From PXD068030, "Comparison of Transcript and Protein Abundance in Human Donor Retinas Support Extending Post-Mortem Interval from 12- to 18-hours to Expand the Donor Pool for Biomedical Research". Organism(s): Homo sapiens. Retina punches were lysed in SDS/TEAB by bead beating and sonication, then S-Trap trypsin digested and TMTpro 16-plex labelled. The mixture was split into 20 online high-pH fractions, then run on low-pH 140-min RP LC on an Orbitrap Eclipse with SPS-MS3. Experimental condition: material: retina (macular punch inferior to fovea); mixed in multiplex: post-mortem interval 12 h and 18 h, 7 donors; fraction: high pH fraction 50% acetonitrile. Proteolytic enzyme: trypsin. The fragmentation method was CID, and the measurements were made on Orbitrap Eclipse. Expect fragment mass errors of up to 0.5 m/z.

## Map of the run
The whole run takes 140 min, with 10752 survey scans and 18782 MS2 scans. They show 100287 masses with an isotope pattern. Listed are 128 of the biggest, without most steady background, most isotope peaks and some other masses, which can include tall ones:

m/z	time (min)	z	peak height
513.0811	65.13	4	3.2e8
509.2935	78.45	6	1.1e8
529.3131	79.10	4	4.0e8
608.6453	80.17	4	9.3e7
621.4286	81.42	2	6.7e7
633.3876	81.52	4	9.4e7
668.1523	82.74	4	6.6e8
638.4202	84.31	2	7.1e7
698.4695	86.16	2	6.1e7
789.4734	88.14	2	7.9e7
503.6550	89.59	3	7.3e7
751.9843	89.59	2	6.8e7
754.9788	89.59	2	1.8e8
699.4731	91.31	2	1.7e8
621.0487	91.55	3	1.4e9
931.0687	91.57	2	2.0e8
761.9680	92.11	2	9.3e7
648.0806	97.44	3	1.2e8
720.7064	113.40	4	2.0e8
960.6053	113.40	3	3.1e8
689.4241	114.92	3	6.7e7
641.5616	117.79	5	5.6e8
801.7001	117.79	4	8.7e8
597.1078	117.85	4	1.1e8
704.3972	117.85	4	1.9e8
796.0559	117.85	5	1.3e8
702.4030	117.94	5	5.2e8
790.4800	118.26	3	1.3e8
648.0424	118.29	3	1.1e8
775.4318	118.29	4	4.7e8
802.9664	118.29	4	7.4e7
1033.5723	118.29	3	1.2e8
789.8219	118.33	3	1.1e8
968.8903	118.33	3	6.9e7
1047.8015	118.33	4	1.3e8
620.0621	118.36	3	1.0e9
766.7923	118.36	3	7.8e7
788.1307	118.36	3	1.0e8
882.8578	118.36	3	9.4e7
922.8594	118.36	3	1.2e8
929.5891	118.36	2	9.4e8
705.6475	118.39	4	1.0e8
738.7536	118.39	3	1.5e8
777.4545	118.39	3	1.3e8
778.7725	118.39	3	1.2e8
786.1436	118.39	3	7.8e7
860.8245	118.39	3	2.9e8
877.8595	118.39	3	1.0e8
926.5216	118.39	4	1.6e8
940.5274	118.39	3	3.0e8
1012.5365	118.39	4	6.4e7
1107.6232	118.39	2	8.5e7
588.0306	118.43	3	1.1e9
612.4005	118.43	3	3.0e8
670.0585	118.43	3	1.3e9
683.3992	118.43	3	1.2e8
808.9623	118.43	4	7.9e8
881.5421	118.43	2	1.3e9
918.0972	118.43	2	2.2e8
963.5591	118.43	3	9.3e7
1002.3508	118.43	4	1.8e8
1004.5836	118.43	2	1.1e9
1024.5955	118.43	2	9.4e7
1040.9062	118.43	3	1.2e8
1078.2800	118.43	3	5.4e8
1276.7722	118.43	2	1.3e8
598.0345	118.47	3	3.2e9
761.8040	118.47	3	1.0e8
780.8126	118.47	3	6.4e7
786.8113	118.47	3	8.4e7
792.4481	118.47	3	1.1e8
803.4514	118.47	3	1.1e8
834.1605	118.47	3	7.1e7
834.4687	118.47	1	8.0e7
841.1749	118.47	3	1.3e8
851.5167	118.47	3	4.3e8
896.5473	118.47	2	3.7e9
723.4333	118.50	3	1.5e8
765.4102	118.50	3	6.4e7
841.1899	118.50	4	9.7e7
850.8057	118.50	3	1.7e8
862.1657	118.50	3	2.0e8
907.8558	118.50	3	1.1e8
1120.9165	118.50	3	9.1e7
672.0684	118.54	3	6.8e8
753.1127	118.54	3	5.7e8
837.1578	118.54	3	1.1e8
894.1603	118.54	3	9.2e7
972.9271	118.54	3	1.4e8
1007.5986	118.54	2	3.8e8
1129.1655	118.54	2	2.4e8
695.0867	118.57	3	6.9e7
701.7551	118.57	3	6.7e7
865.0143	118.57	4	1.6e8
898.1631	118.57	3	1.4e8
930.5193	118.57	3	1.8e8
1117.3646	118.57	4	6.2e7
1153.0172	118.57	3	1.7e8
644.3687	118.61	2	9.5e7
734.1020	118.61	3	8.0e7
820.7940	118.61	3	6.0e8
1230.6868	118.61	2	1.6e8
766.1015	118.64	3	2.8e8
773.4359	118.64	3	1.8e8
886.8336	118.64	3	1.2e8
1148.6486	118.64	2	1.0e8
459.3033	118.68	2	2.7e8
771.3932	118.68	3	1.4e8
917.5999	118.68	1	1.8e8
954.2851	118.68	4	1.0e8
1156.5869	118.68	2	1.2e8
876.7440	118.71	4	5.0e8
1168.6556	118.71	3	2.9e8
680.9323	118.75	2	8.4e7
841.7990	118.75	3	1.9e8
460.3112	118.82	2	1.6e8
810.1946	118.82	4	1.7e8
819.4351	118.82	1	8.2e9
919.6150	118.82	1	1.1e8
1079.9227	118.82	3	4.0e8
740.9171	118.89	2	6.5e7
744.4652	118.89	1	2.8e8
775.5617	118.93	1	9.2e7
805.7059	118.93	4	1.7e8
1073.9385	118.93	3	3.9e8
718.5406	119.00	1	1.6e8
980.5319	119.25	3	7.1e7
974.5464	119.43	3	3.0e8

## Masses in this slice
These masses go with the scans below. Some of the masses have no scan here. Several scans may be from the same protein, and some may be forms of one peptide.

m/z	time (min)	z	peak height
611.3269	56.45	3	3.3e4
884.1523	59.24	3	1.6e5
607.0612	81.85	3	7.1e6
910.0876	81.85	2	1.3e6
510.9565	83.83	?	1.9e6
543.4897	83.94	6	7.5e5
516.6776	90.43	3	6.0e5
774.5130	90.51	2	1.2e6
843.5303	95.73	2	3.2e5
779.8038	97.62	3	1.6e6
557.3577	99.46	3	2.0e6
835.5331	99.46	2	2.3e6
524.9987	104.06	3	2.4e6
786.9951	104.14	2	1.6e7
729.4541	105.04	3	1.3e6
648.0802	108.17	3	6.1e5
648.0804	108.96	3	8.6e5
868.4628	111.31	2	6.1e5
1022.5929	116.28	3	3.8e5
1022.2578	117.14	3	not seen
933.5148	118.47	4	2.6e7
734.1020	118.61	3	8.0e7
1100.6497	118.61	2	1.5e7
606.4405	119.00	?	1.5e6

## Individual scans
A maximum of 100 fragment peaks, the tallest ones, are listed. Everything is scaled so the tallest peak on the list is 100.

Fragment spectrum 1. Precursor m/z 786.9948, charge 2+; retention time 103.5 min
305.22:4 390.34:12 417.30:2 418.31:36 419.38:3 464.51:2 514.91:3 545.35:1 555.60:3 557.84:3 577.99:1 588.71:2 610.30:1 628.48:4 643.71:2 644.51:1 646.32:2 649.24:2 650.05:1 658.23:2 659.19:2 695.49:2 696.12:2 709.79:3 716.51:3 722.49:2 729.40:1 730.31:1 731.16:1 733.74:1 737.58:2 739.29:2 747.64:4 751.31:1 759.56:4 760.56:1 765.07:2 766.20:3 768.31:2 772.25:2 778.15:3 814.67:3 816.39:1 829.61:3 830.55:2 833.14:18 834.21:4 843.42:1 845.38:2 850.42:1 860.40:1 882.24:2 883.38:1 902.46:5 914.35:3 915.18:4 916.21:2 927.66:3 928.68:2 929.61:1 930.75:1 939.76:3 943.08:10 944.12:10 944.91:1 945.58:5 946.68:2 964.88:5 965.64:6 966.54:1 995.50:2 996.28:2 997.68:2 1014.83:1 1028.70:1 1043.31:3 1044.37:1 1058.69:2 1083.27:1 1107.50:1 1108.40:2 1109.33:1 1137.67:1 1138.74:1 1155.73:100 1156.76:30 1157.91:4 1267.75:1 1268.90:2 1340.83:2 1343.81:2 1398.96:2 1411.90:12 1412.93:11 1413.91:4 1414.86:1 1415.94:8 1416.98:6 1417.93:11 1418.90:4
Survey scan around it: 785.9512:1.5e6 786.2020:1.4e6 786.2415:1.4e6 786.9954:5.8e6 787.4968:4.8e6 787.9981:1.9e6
Interpreted peaks: 646.32 y6 | 759.56 y7 | 945.58 y8 | 1155.73 y10 | 418.31 b1 | 814.67 b4 | 390.34 a1 | 778.15 precursor-H2O 2+ | 419.38 b1 13C | 760.56 y7 13C | 946.68 y8 13C | 1156.76 y10 13C
Leading candidate: (+304.21)-IPLWLTGSLLR, 99%
From: Retinoid isomerohydrolase (RPE65, Q16518)

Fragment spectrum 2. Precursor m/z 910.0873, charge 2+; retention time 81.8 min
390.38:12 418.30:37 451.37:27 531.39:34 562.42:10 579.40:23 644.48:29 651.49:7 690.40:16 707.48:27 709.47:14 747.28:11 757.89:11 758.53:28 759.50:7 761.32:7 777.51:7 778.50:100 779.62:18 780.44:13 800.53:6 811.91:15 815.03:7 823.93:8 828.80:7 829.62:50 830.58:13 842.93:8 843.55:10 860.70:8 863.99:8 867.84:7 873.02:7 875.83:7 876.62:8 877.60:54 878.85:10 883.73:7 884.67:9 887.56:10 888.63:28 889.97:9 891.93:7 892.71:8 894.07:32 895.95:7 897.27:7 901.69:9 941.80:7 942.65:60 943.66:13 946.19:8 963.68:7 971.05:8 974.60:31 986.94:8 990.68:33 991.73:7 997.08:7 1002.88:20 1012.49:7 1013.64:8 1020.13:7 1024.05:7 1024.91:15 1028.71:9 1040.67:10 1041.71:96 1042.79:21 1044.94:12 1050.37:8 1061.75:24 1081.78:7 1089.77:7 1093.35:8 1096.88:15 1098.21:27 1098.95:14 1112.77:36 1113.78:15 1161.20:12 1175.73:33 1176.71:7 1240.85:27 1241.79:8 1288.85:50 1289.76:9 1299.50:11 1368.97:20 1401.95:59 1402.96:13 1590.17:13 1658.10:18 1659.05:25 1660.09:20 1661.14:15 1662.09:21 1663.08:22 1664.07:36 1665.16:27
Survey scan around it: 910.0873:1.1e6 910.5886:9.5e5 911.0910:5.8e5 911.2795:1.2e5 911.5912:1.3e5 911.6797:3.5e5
Interpreted peaks: 451.37 y1 | 579.40 y2 | 707.48 y3 | 778.50 y4 | 877.60 y5 | 990.68 y6 | 1061.75 y7 | 1175.73 y8 | 1288.85 y9 | 1401.95 y10 | 418.30 b1 | 531.39 b2 | 644.48 b3 | 758.53 b4 | 829.62 b5 | 942.65 b6 | 1041.71 b7 | 1112.77 b8 | 1240.85 b9 | 1368.97 b10 | 562.42 y2-NH3 | 690.40 y3-NH3 | 860.70 y5-NH3 | 390.38 a1 | 759.50 b4 13C | 779.62 y4 13C | 830.58 b5 13C | 943.66 b6 13C | 991.73 y6 13C | 1042.79 b7 13C | 1113.78 b8 13C | 1176.71 y8 13C | 1241.79 b9 13C | 1289.76 y9 13C | 1402.96 y10 13C
Leading candidate: (+304.21)-IILNALVAQQK(+304.21), 99%
From: Acyl-CoA:lysophosphatidylglycerol acyltransferase 1 (LPGAT1, Q92604)

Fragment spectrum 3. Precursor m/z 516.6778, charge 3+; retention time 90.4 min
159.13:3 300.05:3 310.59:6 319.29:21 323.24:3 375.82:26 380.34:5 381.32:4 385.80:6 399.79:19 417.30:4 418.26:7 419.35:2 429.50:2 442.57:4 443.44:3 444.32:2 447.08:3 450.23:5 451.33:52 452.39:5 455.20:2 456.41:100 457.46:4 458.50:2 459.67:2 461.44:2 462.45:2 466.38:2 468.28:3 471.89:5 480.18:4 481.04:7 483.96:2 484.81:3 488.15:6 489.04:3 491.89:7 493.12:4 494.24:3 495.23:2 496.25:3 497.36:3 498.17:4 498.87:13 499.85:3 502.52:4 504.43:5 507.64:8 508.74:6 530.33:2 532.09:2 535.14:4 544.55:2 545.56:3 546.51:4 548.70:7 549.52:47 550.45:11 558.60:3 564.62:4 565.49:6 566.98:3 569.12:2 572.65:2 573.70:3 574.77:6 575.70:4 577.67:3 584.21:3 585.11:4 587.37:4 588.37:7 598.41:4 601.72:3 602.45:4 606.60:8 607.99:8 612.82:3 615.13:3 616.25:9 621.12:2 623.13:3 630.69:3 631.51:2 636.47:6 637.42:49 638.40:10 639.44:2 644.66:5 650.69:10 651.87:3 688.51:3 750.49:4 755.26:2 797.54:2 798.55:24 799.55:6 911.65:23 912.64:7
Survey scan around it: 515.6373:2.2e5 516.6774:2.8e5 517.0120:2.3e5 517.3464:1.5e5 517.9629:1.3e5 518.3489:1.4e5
Interpreted peaks: 451.33 y1 | 637.42 y2 | 319.29 y2 2+ | 750.49 y3 | 375.82 y3 2+ | 418.26 b1 | 588.37 b3 | 798.55 b5 | 399.79 b5 2+ | 911.65 b6 | 456.41 b6 2+ | 549.52 b7 2+ | 159.13 immonium W | 419.35 b1 13C | 452.39 y1 13C | 638.40 y2 13C | 799.55 b5 13C | 912.64 b6 13C
Leading candidate: (+304.21)-LIGPILWK(+304.21), 95%
From: Isoform 2 of Histone H2B type 2-F (H2BC18, Q5QNW6-2)

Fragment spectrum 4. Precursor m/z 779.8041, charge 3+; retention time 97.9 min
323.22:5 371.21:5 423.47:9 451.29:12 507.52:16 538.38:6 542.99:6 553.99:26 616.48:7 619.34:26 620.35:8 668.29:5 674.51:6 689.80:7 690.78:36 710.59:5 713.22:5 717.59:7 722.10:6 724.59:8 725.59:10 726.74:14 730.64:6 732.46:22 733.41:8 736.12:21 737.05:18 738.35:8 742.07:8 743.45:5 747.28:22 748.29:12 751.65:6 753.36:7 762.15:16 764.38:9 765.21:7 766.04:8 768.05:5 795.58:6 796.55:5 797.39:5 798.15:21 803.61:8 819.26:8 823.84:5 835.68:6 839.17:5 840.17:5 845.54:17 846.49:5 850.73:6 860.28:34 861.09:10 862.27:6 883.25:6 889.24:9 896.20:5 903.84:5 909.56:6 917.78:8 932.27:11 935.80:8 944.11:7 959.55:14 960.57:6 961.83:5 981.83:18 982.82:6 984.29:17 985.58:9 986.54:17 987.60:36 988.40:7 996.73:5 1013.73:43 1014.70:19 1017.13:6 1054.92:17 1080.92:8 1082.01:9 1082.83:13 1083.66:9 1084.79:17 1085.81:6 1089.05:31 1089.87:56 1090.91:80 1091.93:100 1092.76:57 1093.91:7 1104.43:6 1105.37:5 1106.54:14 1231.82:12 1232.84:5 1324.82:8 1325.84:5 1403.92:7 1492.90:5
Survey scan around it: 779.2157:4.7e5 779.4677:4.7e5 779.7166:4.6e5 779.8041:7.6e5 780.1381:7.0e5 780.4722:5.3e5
Interpreted peaks: 371.21 y3 | 1013.73 y6 | 507.52 y6 2+ | 1084.79 y7 | 542.99 y7 2+ | 1231.82 y8 | 616.48 y8 2+ | 1492.90 y10 | 747.28 y10 2+ | 860.28 y12 2+ | 917.78 y13 2+ | 981.83 y14 2+ | 619.34 b3 | 732.46 b4 | 845.54 b5 | 423.47 b5 2+ | 959.55 b6 | 1106.54 b7 | 553.99 b7 2+ | 1324.82 b9 | 768.05 b11 2+ | 984.29 b12 2+ | 1082.01 b14 2+ | 996.73 y6-NH3 | 620.35 b3 13C | 733.41 b4 13C | 846.49 b5 13C | 960.57 b6 13C | 1014.70 y6 13C | 1085.81 y7 13C | 1232.84 y8 13C | 1325.84 b9 13C
Leading candidate: (+304.21)-AQDIINFFAPLK(+304.21)PVR, 99%
From: G-rich sequence factor 1 (GRSF1, Q12849)

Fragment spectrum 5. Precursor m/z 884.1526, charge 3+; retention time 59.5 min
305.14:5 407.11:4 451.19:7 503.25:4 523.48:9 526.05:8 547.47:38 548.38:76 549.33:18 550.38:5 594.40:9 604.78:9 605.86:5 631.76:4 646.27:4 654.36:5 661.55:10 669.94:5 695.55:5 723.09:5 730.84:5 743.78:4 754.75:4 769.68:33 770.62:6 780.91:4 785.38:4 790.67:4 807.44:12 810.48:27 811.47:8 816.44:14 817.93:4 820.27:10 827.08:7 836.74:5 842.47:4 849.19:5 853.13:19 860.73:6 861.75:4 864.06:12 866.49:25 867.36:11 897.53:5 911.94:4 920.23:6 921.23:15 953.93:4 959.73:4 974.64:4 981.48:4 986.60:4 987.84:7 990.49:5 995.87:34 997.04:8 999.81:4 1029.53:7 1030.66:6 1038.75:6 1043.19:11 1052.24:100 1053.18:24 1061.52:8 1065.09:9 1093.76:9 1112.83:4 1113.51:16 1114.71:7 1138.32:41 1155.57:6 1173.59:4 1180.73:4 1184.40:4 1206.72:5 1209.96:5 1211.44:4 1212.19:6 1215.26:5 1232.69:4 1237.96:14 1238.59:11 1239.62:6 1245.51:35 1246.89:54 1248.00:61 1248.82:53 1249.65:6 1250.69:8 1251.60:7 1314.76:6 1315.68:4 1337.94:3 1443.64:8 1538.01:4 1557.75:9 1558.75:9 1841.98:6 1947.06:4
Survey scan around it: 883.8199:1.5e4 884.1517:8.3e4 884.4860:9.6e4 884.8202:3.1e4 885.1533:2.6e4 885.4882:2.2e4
Interpreted peaks: 451.19 y1 | 548.38 y2 | 661.55 y3 | 1093.76 y4 | 547.47 y4 2+ | 604.78 y5 2+ | 1337.94 y6 | 1538.01 y8 | 769.68 y8 2+ | 827.08 y9 2+ | 921.23 y11 2+ | 1138.32 y15 2+ | 523.48 b2 | 594.40 b3 | 695.55 b4 | 810.48 b5 | 897.53 b6 | 1113.51 b8 | 1557.75 b12 | 995.87 b13 2+ | 1052.24 b14 2+ | 1043.19 b14-H2O 2+ | 549.33 y2 13C | 811.47 b5 13C | 1114.71 b8 13C | 1558.75 b12 13C
Leading candidate: (+304.21)-AFATDSTDAEEDK(+304.21)IPK(+304.21), 99%
From: S-arrestin (SAG, P10523)

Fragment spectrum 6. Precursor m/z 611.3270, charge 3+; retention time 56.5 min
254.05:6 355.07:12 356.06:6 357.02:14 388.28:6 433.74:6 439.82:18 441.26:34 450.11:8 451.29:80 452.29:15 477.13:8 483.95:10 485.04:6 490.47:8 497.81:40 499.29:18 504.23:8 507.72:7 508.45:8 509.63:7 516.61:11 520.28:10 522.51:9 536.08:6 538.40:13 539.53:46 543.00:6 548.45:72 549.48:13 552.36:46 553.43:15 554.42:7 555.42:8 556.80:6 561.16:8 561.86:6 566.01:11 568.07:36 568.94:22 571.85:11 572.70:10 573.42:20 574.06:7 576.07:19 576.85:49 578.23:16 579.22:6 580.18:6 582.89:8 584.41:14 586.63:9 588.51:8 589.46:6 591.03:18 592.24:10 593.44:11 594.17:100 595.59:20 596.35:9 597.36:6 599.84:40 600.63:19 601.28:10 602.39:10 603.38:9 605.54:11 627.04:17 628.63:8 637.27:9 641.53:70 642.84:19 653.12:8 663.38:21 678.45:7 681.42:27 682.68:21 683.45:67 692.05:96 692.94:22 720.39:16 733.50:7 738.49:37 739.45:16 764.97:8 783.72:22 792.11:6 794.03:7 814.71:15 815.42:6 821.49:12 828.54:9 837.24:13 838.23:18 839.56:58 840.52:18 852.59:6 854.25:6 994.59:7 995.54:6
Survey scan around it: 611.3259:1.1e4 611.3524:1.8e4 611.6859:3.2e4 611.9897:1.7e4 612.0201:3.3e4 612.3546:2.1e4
Interpreted peaks: -
Leading candidate: no confident match

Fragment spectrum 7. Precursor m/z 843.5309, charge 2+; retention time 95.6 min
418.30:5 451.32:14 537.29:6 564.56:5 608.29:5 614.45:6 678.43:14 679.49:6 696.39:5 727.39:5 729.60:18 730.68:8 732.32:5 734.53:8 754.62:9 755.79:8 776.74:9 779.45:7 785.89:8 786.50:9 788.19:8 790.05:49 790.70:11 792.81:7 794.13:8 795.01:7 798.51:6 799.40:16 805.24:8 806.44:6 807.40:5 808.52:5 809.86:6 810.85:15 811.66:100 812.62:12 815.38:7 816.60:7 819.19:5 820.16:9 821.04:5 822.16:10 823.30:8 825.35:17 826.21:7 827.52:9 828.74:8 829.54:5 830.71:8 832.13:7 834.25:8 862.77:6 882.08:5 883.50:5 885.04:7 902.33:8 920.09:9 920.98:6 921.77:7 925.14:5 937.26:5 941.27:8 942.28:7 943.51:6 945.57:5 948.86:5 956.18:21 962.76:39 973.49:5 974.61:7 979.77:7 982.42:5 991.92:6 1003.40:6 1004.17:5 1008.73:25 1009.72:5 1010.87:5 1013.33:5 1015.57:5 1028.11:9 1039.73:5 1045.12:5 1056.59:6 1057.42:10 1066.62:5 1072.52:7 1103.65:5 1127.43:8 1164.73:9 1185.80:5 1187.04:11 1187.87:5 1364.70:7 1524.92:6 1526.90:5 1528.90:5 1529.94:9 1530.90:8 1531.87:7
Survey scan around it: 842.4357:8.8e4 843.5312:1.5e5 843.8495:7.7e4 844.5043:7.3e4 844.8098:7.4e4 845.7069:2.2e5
Interpreted peaks: 451.32 y1 | 564.56 y2 | 1008.73 y6 | 678.43 b3 | 537.29 a2 | 679.49 b3 13C | 1009.72 y6 13C
Leading candidate: (+304.21)-M(+15.99)LLPVFTLK(+304.21), 90%
From: BBSome complex member BBS2 (BBS2, Q9BXC9)

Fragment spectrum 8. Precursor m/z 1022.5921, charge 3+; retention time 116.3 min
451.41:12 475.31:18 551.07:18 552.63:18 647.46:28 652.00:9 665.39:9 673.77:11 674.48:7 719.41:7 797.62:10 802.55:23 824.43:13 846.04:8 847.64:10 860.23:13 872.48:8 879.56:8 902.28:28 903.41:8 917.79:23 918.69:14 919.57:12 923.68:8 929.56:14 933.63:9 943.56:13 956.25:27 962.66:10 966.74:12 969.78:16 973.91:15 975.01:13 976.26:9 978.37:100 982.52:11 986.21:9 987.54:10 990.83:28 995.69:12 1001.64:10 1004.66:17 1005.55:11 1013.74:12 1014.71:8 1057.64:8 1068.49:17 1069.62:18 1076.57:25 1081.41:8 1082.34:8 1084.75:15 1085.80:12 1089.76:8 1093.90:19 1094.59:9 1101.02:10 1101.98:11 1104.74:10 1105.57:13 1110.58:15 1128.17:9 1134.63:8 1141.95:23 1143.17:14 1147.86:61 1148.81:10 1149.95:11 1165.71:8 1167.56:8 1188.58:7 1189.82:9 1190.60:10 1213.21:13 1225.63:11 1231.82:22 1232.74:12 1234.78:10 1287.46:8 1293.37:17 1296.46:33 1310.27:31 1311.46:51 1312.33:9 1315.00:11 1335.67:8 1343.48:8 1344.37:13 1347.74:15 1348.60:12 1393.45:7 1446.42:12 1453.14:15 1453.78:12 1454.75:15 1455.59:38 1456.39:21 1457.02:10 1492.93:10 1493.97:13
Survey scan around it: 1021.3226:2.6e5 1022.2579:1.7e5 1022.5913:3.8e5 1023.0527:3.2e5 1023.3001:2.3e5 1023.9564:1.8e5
Interpreted peaks: 1013.74 y6 | 1084.75 y7 | 1231.82 y8 | 1492.93 y10 | 860.23 y12 2+ | 1296.46 y20 2+ | 475.31 b2 | 719.41 b4 | 847.64 b5 | 1104.74 b8 | 1347.74 b10 | 674.48 b10 2+ | 1446.42 b21 2+ | 995.69 y6-H2O | 1287.46 y20-H2O 2+ | 1014.71 y6 13C | 1085.80 y7 13C
Leading candidate: (+304.21)-GLPFQAN(+0.98)AQDIINFFAPLK(+304.21)PVR, 40%; alternatively (+304.21)-GLPFQANAQDIINFFAPLK(+304.21)PVR selected as M+1, 35%; alternatively (+304.21)-GLPFQANAQ(+0.98)DIINFFAPLK(+304.21)PVR, 15%
From: G-rich sequence factor 1 (GRSF1, Q12849)

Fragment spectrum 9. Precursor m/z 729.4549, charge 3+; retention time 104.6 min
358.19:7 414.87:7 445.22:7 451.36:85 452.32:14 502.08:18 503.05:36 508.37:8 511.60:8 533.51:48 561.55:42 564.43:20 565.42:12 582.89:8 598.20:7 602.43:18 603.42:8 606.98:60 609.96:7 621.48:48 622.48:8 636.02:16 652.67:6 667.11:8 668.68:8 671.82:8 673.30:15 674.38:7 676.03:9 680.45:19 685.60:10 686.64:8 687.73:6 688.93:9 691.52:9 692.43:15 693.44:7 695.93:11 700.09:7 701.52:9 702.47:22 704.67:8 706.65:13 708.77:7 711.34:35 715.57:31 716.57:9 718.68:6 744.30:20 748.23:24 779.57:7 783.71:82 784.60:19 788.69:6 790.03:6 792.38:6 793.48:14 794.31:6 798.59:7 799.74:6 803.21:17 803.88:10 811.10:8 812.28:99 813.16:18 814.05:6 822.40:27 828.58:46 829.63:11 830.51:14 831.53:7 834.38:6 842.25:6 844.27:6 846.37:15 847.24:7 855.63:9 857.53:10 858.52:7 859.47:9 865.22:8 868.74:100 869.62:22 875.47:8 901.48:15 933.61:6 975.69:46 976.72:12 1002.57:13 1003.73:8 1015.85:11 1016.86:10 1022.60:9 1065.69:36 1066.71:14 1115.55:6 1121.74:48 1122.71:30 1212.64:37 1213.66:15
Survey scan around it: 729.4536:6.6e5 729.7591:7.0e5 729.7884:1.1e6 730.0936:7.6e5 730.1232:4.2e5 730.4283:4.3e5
Interpreted peaks: 451.36 y1 | 564.43 y2 | 621.48 y3 | 692.43 y4 | 855.63 y5 | 1065.69 y7 | 533.51 y7 2+ | 582.89 y8 2+ | 700.09 y10 2+ | 701.52 b4 | 788.69 b5 | 1022.60 b7 | 1121.74 b8 | 561.55 b8 2+ | 609.96 b9 2+ | 748.23 b11 2+ | 783.71 b12 2+ | 812.28 b13 2+ | 868.74 b14 2+ | 857.53 b6-H2O | 503.05 b7-H2O 2+ | 803.21 b13-H2O 2+ | 602.43 a3 | 452.32 y1 13C | 622.48 y3 13C | 693.44 y4 13C | 858.52 b6-H2O 13C | 1066.71 y7 13C | 1122.71 b8 13C
Leading candidate: (+304.21)-VLLASSFVPIYAGLK(+304.21), 99%
From: Patatin-like phospholipase domain-containing protein 4 (PNPLA4, P41247)

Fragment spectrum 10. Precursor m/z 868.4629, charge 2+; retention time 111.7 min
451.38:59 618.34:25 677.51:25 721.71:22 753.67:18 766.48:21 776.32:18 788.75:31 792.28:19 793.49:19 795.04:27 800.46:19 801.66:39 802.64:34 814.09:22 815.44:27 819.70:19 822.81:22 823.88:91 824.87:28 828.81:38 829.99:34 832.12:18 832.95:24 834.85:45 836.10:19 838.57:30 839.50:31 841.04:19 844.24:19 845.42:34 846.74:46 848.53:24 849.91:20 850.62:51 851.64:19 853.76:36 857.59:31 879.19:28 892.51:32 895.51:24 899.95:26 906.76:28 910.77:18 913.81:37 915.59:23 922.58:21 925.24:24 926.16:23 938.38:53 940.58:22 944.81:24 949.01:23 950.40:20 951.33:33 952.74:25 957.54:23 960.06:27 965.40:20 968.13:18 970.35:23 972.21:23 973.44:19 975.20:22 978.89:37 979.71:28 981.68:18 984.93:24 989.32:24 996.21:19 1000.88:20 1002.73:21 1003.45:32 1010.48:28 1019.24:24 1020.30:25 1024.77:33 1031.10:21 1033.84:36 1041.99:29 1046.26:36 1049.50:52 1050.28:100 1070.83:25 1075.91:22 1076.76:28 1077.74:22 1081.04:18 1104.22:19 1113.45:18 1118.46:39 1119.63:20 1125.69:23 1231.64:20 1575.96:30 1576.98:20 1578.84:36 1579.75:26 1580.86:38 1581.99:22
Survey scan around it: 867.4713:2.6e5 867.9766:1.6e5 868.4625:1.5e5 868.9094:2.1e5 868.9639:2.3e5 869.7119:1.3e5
Interpreted peaks: 857.59 y6 | 1118.46 y8 | 1231.64 y9 | 618.34 b3 | 1125.69 b7 | 1119.63 y8 13C
Leading candidate: (+304.21)-SIINFFVEC(+57.02)FR, 85%; alternatively none of these, 15%
From: A-type potassium channel modulatory protein DPP6 (DPP6, P42658)

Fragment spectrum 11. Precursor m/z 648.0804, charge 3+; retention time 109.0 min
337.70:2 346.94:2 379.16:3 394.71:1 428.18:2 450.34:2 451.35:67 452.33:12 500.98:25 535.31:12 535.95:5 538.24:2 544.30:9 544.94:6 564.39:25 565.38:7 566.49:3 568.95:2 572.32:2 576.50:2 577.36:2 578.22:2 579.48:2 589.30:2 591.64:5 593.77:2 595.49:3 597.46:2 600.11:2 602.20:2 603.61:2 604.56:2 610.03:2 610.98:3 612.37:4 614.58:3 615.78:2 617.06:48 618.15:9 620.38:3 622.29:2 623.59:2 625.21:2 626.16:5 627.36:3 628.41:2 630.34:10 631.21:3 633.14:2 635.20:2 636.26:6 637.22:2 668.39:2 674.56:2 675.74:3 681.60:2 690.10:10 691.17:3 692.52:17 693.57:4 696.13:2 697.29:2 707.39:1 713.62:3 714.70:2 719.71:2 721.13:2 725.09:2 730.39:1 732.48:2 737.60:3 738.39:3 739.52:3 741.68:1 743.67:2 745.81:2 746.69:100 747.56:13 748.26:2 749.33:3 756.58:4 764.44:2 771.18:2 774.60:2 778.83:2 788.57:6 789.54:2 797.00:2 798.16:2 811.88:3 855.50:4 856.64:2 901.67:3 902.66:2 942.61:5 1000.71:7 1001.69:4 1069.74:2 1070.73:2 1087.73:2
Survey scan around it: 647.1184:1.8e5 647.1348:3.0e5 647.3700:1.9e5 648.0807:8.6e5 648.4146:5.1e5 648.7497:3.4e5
Interpreted peaks: 451.35 y1 | 564.39 y2 | 692.52 y3 | 855.50 y4 | 942.61 y5 | 788.57 b5 | 901.67 b6 | 1000.71 b7 | 500.98 b7 2+ | 1087.73 b8 | 544.30 b8 2+ | 690.10 b10 2+ | 746.69 b11 2+ | 1069.74 b8-H2O | 535.31 b8-H2O 2+ | 617.06 b9-H2O 2+ | 452.33 y1 13C | 565.38 y2 13C | 693.57 y3 13C | 789.54 b5 13C | 856.64 y4 13C | 902.66 b6 13C | 1001.69 b7 13C | 1070.73 b8-H2O 13C
Leading candidate: (+304.21)-TVLGILVSYQIK(+304.21), 99%
From: S-arrestin (SAG, P10523)

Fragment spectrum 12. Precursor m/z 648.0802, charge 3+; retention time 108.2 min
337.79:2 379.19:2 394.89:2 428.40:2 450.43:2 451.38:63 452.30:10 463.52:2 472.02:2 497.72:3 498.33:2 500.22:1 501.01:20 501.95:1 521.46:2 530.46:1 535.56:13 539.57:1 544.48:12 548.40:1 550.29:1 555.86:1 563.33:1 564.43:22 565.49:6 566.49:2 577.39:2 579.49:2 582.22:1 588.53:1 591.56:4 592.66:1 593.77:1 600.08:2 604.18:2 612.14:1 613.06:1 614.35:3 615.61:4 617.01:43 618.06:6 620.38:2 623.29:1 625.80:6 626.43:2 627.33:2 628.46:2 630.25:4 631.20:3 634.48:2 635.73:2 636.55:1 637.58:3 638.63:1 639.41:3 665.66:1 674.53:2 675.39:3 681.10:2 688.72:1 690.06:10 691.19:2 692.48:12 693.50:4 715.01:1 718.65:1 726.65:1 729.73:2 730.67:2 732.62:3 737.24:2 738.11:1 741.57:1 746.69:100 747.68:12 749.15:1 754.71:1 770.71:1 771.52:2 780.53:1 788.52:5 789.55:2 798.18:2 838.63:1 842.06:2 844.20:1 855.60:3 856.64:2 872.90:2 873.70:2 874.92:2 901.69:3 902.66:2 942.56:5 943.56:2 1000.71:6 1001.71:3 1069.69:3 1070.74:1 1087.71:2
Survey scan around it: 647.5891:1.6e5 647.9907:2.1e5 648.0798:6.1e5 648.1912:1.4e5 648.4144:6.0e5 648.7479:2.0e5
Same precursor as scan 11. Recurring here: that scan's b8 2+, b10 2+, b11 2+, y1, y2, y3, y4 and y5.
Interpreted peaks: 451.38 y1 | 564.43 y2 | 692.48 y3 | 855.60 y4 | 942.56 y5 | 521.46 y6 2+ | 788.52 b5 | 901.69 b6 | 1000.71 b7 | 501.01 b7 2+ | 544.48 b8 2+ | 690.06 b10 2+ | 746.69 b11 2+ | 1069.69 b8-H2O | 535.56 b8-H2O 2+ | 617.01 b9-H2O 2+ | 452.30 y1 13C | 565.49 y2 13C | 693.50 y3 13C | 789.55 b5 13C | 856.64 y4 13C | 902.66 b6 13C | 943.56 y5 13C | 1001.71 b7 13C | 1070.74 b8-H2O 13C
Leading candidate: (+304.21)-TVLGILVSYQIK(+304.21), 99%
From: S-arrestin (SAG, P10523)

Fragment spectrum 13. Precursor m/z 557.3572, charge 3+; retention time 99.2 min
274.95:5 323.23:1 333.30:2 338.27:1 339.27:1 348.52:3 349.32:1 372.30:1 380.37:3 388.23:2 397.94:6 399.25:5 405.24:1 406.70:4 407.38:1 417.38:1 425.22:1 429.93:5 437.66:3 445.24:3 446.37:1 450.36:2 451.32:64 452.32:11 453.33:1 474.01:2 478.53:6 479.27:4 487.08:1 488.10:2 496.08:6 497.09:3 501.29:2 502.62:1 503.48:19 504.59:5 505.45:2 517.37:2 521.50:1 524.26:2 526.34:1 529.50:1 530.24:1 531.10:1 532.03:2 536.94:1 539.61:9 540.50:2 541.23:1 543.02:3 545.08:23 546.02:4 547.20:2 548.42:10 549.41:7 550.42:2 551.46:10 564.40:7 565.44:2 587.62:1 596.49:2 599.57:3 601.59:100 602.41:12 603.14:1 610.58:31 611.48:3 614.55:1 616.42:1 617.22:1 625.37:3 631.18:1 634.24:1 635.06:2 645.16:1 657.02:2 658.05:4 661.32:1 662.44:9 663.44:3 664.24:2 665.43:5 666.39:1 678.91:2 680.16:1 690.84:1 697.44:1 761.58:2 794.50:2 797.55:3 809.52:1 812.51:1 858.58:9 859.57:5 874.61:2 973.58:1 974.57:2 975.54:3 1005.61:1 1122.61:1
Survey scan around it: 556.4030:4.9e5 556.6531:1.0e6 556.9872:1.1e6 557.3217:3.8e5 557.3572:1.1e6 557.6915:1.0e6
Against scan 7, the neutral mass is about 16.00 Da lighter. The peaks in common include that scan's y1 and y2. Shifted by that mass: that scan's b3 to 662.44.
Interpreted peaks: 451.32 y1 | 564.40 y2 | 665.43 y3 | 406.70 y4 2+ | 662.44 b3 | 380.37 b4 2+ | 858.58 b5 | 429.93 b5 2+ | 503.48 b6 2+ | 610.58 b8 2+ | 545.08 b7-H2O 2+ | 601.59 b8-H2O 2+ | 551.46 precursor-H2O 3+ | 452.32 y1 13C | 565.44 y2 13C | 663.44 b3 13C | 666.39 y3 13C | 859.57 b5 13C
Leading candidate: (+304.21)-MLLPVFTLK(+304.21), 99%
From: BBSome complex member BBS2 (BBS2, Q9BXC9)

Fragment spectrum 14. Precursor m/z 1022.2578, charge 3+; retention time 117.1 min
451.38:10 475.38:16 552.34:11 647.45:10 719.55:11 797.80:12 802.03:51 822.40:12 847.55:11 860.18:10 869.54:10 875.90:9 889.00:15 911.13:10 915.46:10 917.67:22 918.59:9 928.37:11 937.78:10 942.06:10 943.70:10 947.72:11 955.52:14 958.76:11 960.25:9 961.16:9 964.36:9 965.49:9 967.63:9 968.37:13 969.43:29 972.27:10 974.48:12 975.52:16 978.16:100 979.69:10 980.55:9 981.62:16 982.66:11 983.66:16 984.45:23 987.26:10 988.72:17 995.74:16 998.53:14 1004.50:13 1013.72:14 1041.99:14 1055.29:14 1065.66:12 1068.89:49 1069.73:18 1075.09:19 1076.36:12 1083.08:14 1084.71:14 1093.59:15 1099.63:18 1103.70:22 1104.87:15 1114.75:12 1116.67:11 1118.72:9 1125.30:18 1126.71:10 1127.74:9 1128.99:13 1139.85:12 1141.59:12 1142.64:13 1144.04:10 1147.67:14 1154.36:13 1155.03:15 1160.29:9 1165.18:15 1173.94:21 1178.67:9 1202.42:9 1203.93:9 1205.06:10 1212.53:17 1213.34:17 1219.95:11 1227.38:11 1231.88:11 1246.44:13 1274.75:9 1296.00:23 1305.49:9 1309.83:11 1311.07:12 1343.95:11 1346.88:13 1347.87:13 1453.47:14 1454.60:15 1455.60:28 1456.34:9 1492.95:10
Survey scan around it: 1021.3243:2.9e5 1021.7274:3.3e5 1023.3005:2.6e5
Compared with scan 4, the neutral mass is about 727.36 Da heavier. Recurring here: that scan's y6, y7, y8, y10, y12 2+ and y14 2+. Shifted by that mass, divided by the ion's charge: scan 4's b12 2+ to 1347.87 (b19 2+ here).
Interpreted peaks: 1013.72 y6 | 1084.71 y7 | 1231.88 y8 | 1492.95 y10 | 860.18 y12 2+ | 981.62 y14 2+ | 1173.94 y18 2+ | 1296.00 y20 2+ | 475.38 b2 | 719.55 b4 | 847.55 b5 | 1103.70 b8 | 1075.09 b17 2+ | 1347.87 b19 2+ | 917.67 y13 2+ or b14 2+ | 1104.87 b8 13C
Leading candidate: (+304.21)-GLPFQANAQDIINFFAPLK(+304.21)PVR, 99%
From: G-rich sequence factor 1 (GRSF1, Q12849)

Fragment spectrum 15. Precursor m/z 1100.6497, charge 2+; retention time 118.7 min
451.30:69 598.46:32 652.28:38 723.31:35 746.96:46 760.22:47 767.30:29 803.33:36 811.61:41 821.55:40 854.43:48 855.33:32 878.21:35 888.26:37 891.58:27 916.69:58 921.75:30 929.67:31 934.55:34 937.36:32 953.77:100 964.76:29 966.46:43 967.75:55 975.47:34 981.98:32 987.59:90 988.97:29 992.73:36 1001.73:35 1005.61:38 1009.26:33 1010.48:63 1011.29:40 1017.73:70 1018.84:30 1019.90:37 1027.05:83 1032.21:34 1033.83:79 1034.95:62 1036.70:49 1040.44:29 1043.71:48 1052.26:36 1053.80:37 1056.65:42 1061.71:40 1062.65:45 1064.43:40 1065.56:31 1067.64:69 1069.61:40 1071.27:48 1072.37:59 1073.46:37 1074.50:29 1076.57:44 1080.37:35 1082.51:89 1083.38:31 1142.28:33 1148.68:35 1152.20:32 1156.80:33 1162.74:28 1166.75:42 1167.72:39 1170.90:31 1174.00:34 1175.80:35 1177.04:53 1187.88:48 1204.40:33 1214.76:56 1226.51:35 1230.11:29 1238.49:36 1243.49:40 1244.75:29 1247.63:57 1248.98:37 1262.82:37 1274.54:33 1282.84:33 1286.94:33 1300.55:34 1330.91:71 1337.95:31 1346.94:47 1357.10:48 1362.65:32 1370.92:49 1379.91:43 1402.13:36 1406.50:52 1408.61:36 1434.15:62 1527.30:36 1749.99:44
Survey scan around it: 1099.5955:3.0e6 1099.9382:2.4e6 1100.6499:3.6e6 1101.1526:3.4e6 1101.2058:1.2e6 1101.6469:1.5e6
Interpreted peaks: 451.30 y1 | 821.55 y4 | 1033.83 y6 | 1148.68 y7 | 1247.63 y8 | 1346.94 y9 | 652.28 b3 | 723.31 b4 | 854.43 b5 | 1379.91 b10 | 1749.99 b13 | 855.33 b5 13C | 1034.95 y6 13C
Leading candidate: (+304.21)-SFLAMVVDIVQELK(+304.21), 99%
From: Pyridoxal kinase (PDXK, O00764)

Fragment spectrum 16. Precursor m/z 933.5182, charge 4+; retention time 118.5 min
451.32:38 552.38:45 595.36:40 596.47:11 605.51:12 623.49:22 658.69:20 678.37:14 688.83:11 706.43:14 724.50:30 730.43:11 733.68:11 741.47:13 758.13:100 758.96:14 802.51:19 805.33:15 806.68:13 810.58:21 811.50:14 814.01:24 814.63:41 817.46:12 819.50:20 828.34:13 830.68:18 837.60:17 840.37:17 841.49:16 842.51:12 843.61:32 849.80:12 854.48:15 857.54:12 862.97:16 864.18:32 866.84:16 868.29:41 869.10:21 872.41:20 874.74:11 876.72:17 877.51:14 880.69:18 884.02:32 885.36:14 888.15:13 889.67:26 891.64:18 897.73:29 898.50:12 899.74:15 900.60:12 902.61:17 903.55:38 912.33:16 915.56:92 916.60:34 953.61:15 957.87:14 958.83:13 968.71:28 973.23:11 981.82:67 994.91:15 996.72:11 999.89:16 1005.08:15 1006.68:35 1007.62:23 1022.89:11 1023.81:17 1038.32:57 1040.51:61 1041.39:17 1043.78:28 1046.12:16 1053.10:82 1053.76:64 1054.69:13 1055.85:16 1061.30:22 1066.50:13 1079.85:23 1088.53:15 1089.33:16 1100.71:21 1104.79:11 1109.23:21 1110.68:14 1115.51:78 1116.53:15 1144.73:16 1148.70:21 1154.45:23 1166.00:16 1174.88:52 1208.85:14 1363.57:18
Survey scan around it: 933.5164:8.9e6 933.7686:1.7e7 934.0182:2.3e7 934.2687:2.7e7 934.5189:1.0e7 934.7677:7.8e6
Interpreted peaks: 595.36 y5 | 810.58 y7 | 1023.81 y9 | 1109.23 y19 2+ | 1144.73 y20 2+ | 1208.85 y21 2+ | 1363.57 y24 2+ | 730.43 b4 | 843.61 b5 | 1006.68 b6 | 596.47 y5 13C | 811.50 y7 13C | 1007.62 b6 13C
Leading candidate: (+304.21)-LQALIYPVLQALDFNTPSYQQNVNTPILPR, 90%
From: Neutral cholesterol ester hydrolase 1 (NCEH1, Q6PIU2)

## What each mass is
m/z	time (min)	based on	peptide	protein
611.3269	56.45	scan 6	not assigned	-
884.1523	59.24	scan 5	(+304.21)-AFATDSTDAEEDK(+304.21)IPK(+304.21)	SAG
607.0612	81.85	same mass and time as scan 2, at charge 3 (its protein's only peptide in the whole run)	(+304.21)-IILNALVAQQK(+304.21)	LPGAT1 (rests on one peptide)
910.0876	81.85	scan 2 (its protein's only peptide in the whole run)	(+304.21)-IILNALVAQQK(+304.21)	LPGAT1 (rests on one peptide)
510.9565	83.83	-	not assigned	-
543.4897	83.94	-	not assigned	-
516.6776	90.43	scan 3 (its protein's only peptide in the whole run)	(+304.21)-LIGPILWK(+304.21)	H2BC18 (rests on one peptide)
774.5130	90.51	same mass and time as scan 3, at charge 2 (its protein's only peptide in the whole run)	(+304.21)-LIGPILWK(+304.21)	H2BC18 (rests on one peptide)
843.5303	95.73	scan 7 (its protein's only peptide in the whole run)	(+304.21)-M(+15.99)LLPVFTLK(+304.21)	BBS2 (rests on one peptide)
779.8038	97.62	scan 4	(+304.21)-AQDIINFFAPLK(+304.21)PVR	GRSF1
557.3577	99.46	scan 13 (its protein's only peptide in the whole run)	(+304.21)-MLLPVFTLK(+304.21)	BBS2 (rests on one peptide)
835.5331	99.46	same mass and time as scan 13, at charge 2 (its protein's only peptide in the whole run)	(+304.21)-MLLPVFTLK(+304.21)	BBS2 (rests on one peptide)
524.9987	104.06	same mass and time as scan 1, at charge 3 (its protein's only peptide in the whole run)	(+304.21)-IPLWLTGSLLR	RPE65 (rests on one peptide)
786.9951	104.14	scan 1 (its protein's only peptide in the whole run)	(+304.21)-IPLWLTGSLLR	RPE65 (rests on one peptide)
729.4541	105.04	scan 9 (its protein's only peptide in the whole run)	(+304.21)-VLLASSFVPIYAGLK(+304.21)	PNPLA4 (rests on one peptide)
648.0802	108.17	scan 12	(+304.21)-TVLGILVSYQIK(+304.21)	SAG
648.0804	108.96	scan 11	(+304.21)-TVLGILVSYQIK(+304.21)	SAG
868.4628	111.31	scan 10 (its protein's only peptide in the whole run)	(+304.21)-SIINFFVEC(+57.02)FR	DPP6 (rests on one peptide)
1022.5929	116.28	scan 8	(+304.21)-GLPFQAN(+0.98)AQDIINFFAPLK(+304.21)PVR (modification uncertain)	GRSF1
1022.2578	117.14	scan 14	(+304.21)-GLPFQANAQDIINFFAPLK(+304.21)PVR	GRSF1
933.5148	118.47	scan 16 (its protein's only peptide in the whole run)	(+304.21)-LQALIYPVLQALDFNTPSYQQNVNTPILPR	NCEH1 (rests on one peptide)
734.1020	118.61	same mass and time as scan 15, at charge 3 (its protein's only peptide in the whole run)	(+304.21)-SFLAMVVDIVQELK(+304.21)	PDXK (rests on one peptide)
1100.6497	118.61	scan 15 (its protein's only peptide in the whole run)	(+304.21)-SFLAMVVDIVQELK(+304.21)	PDXK (rests on one peptide)
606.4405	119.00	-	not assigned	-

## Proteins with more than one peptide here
- Scans 4, 8 and 14: 2 peptides of G-rich sequence factor 1 (GRSF1, Q12849). These scans cover residues 407-428 of its 480 residues.
- Scans 5, 11 and 12: 2 peptides of S-arrestin (SAG, P10523). These scans cover residues 155-170 and 323-334 of its 405 residues.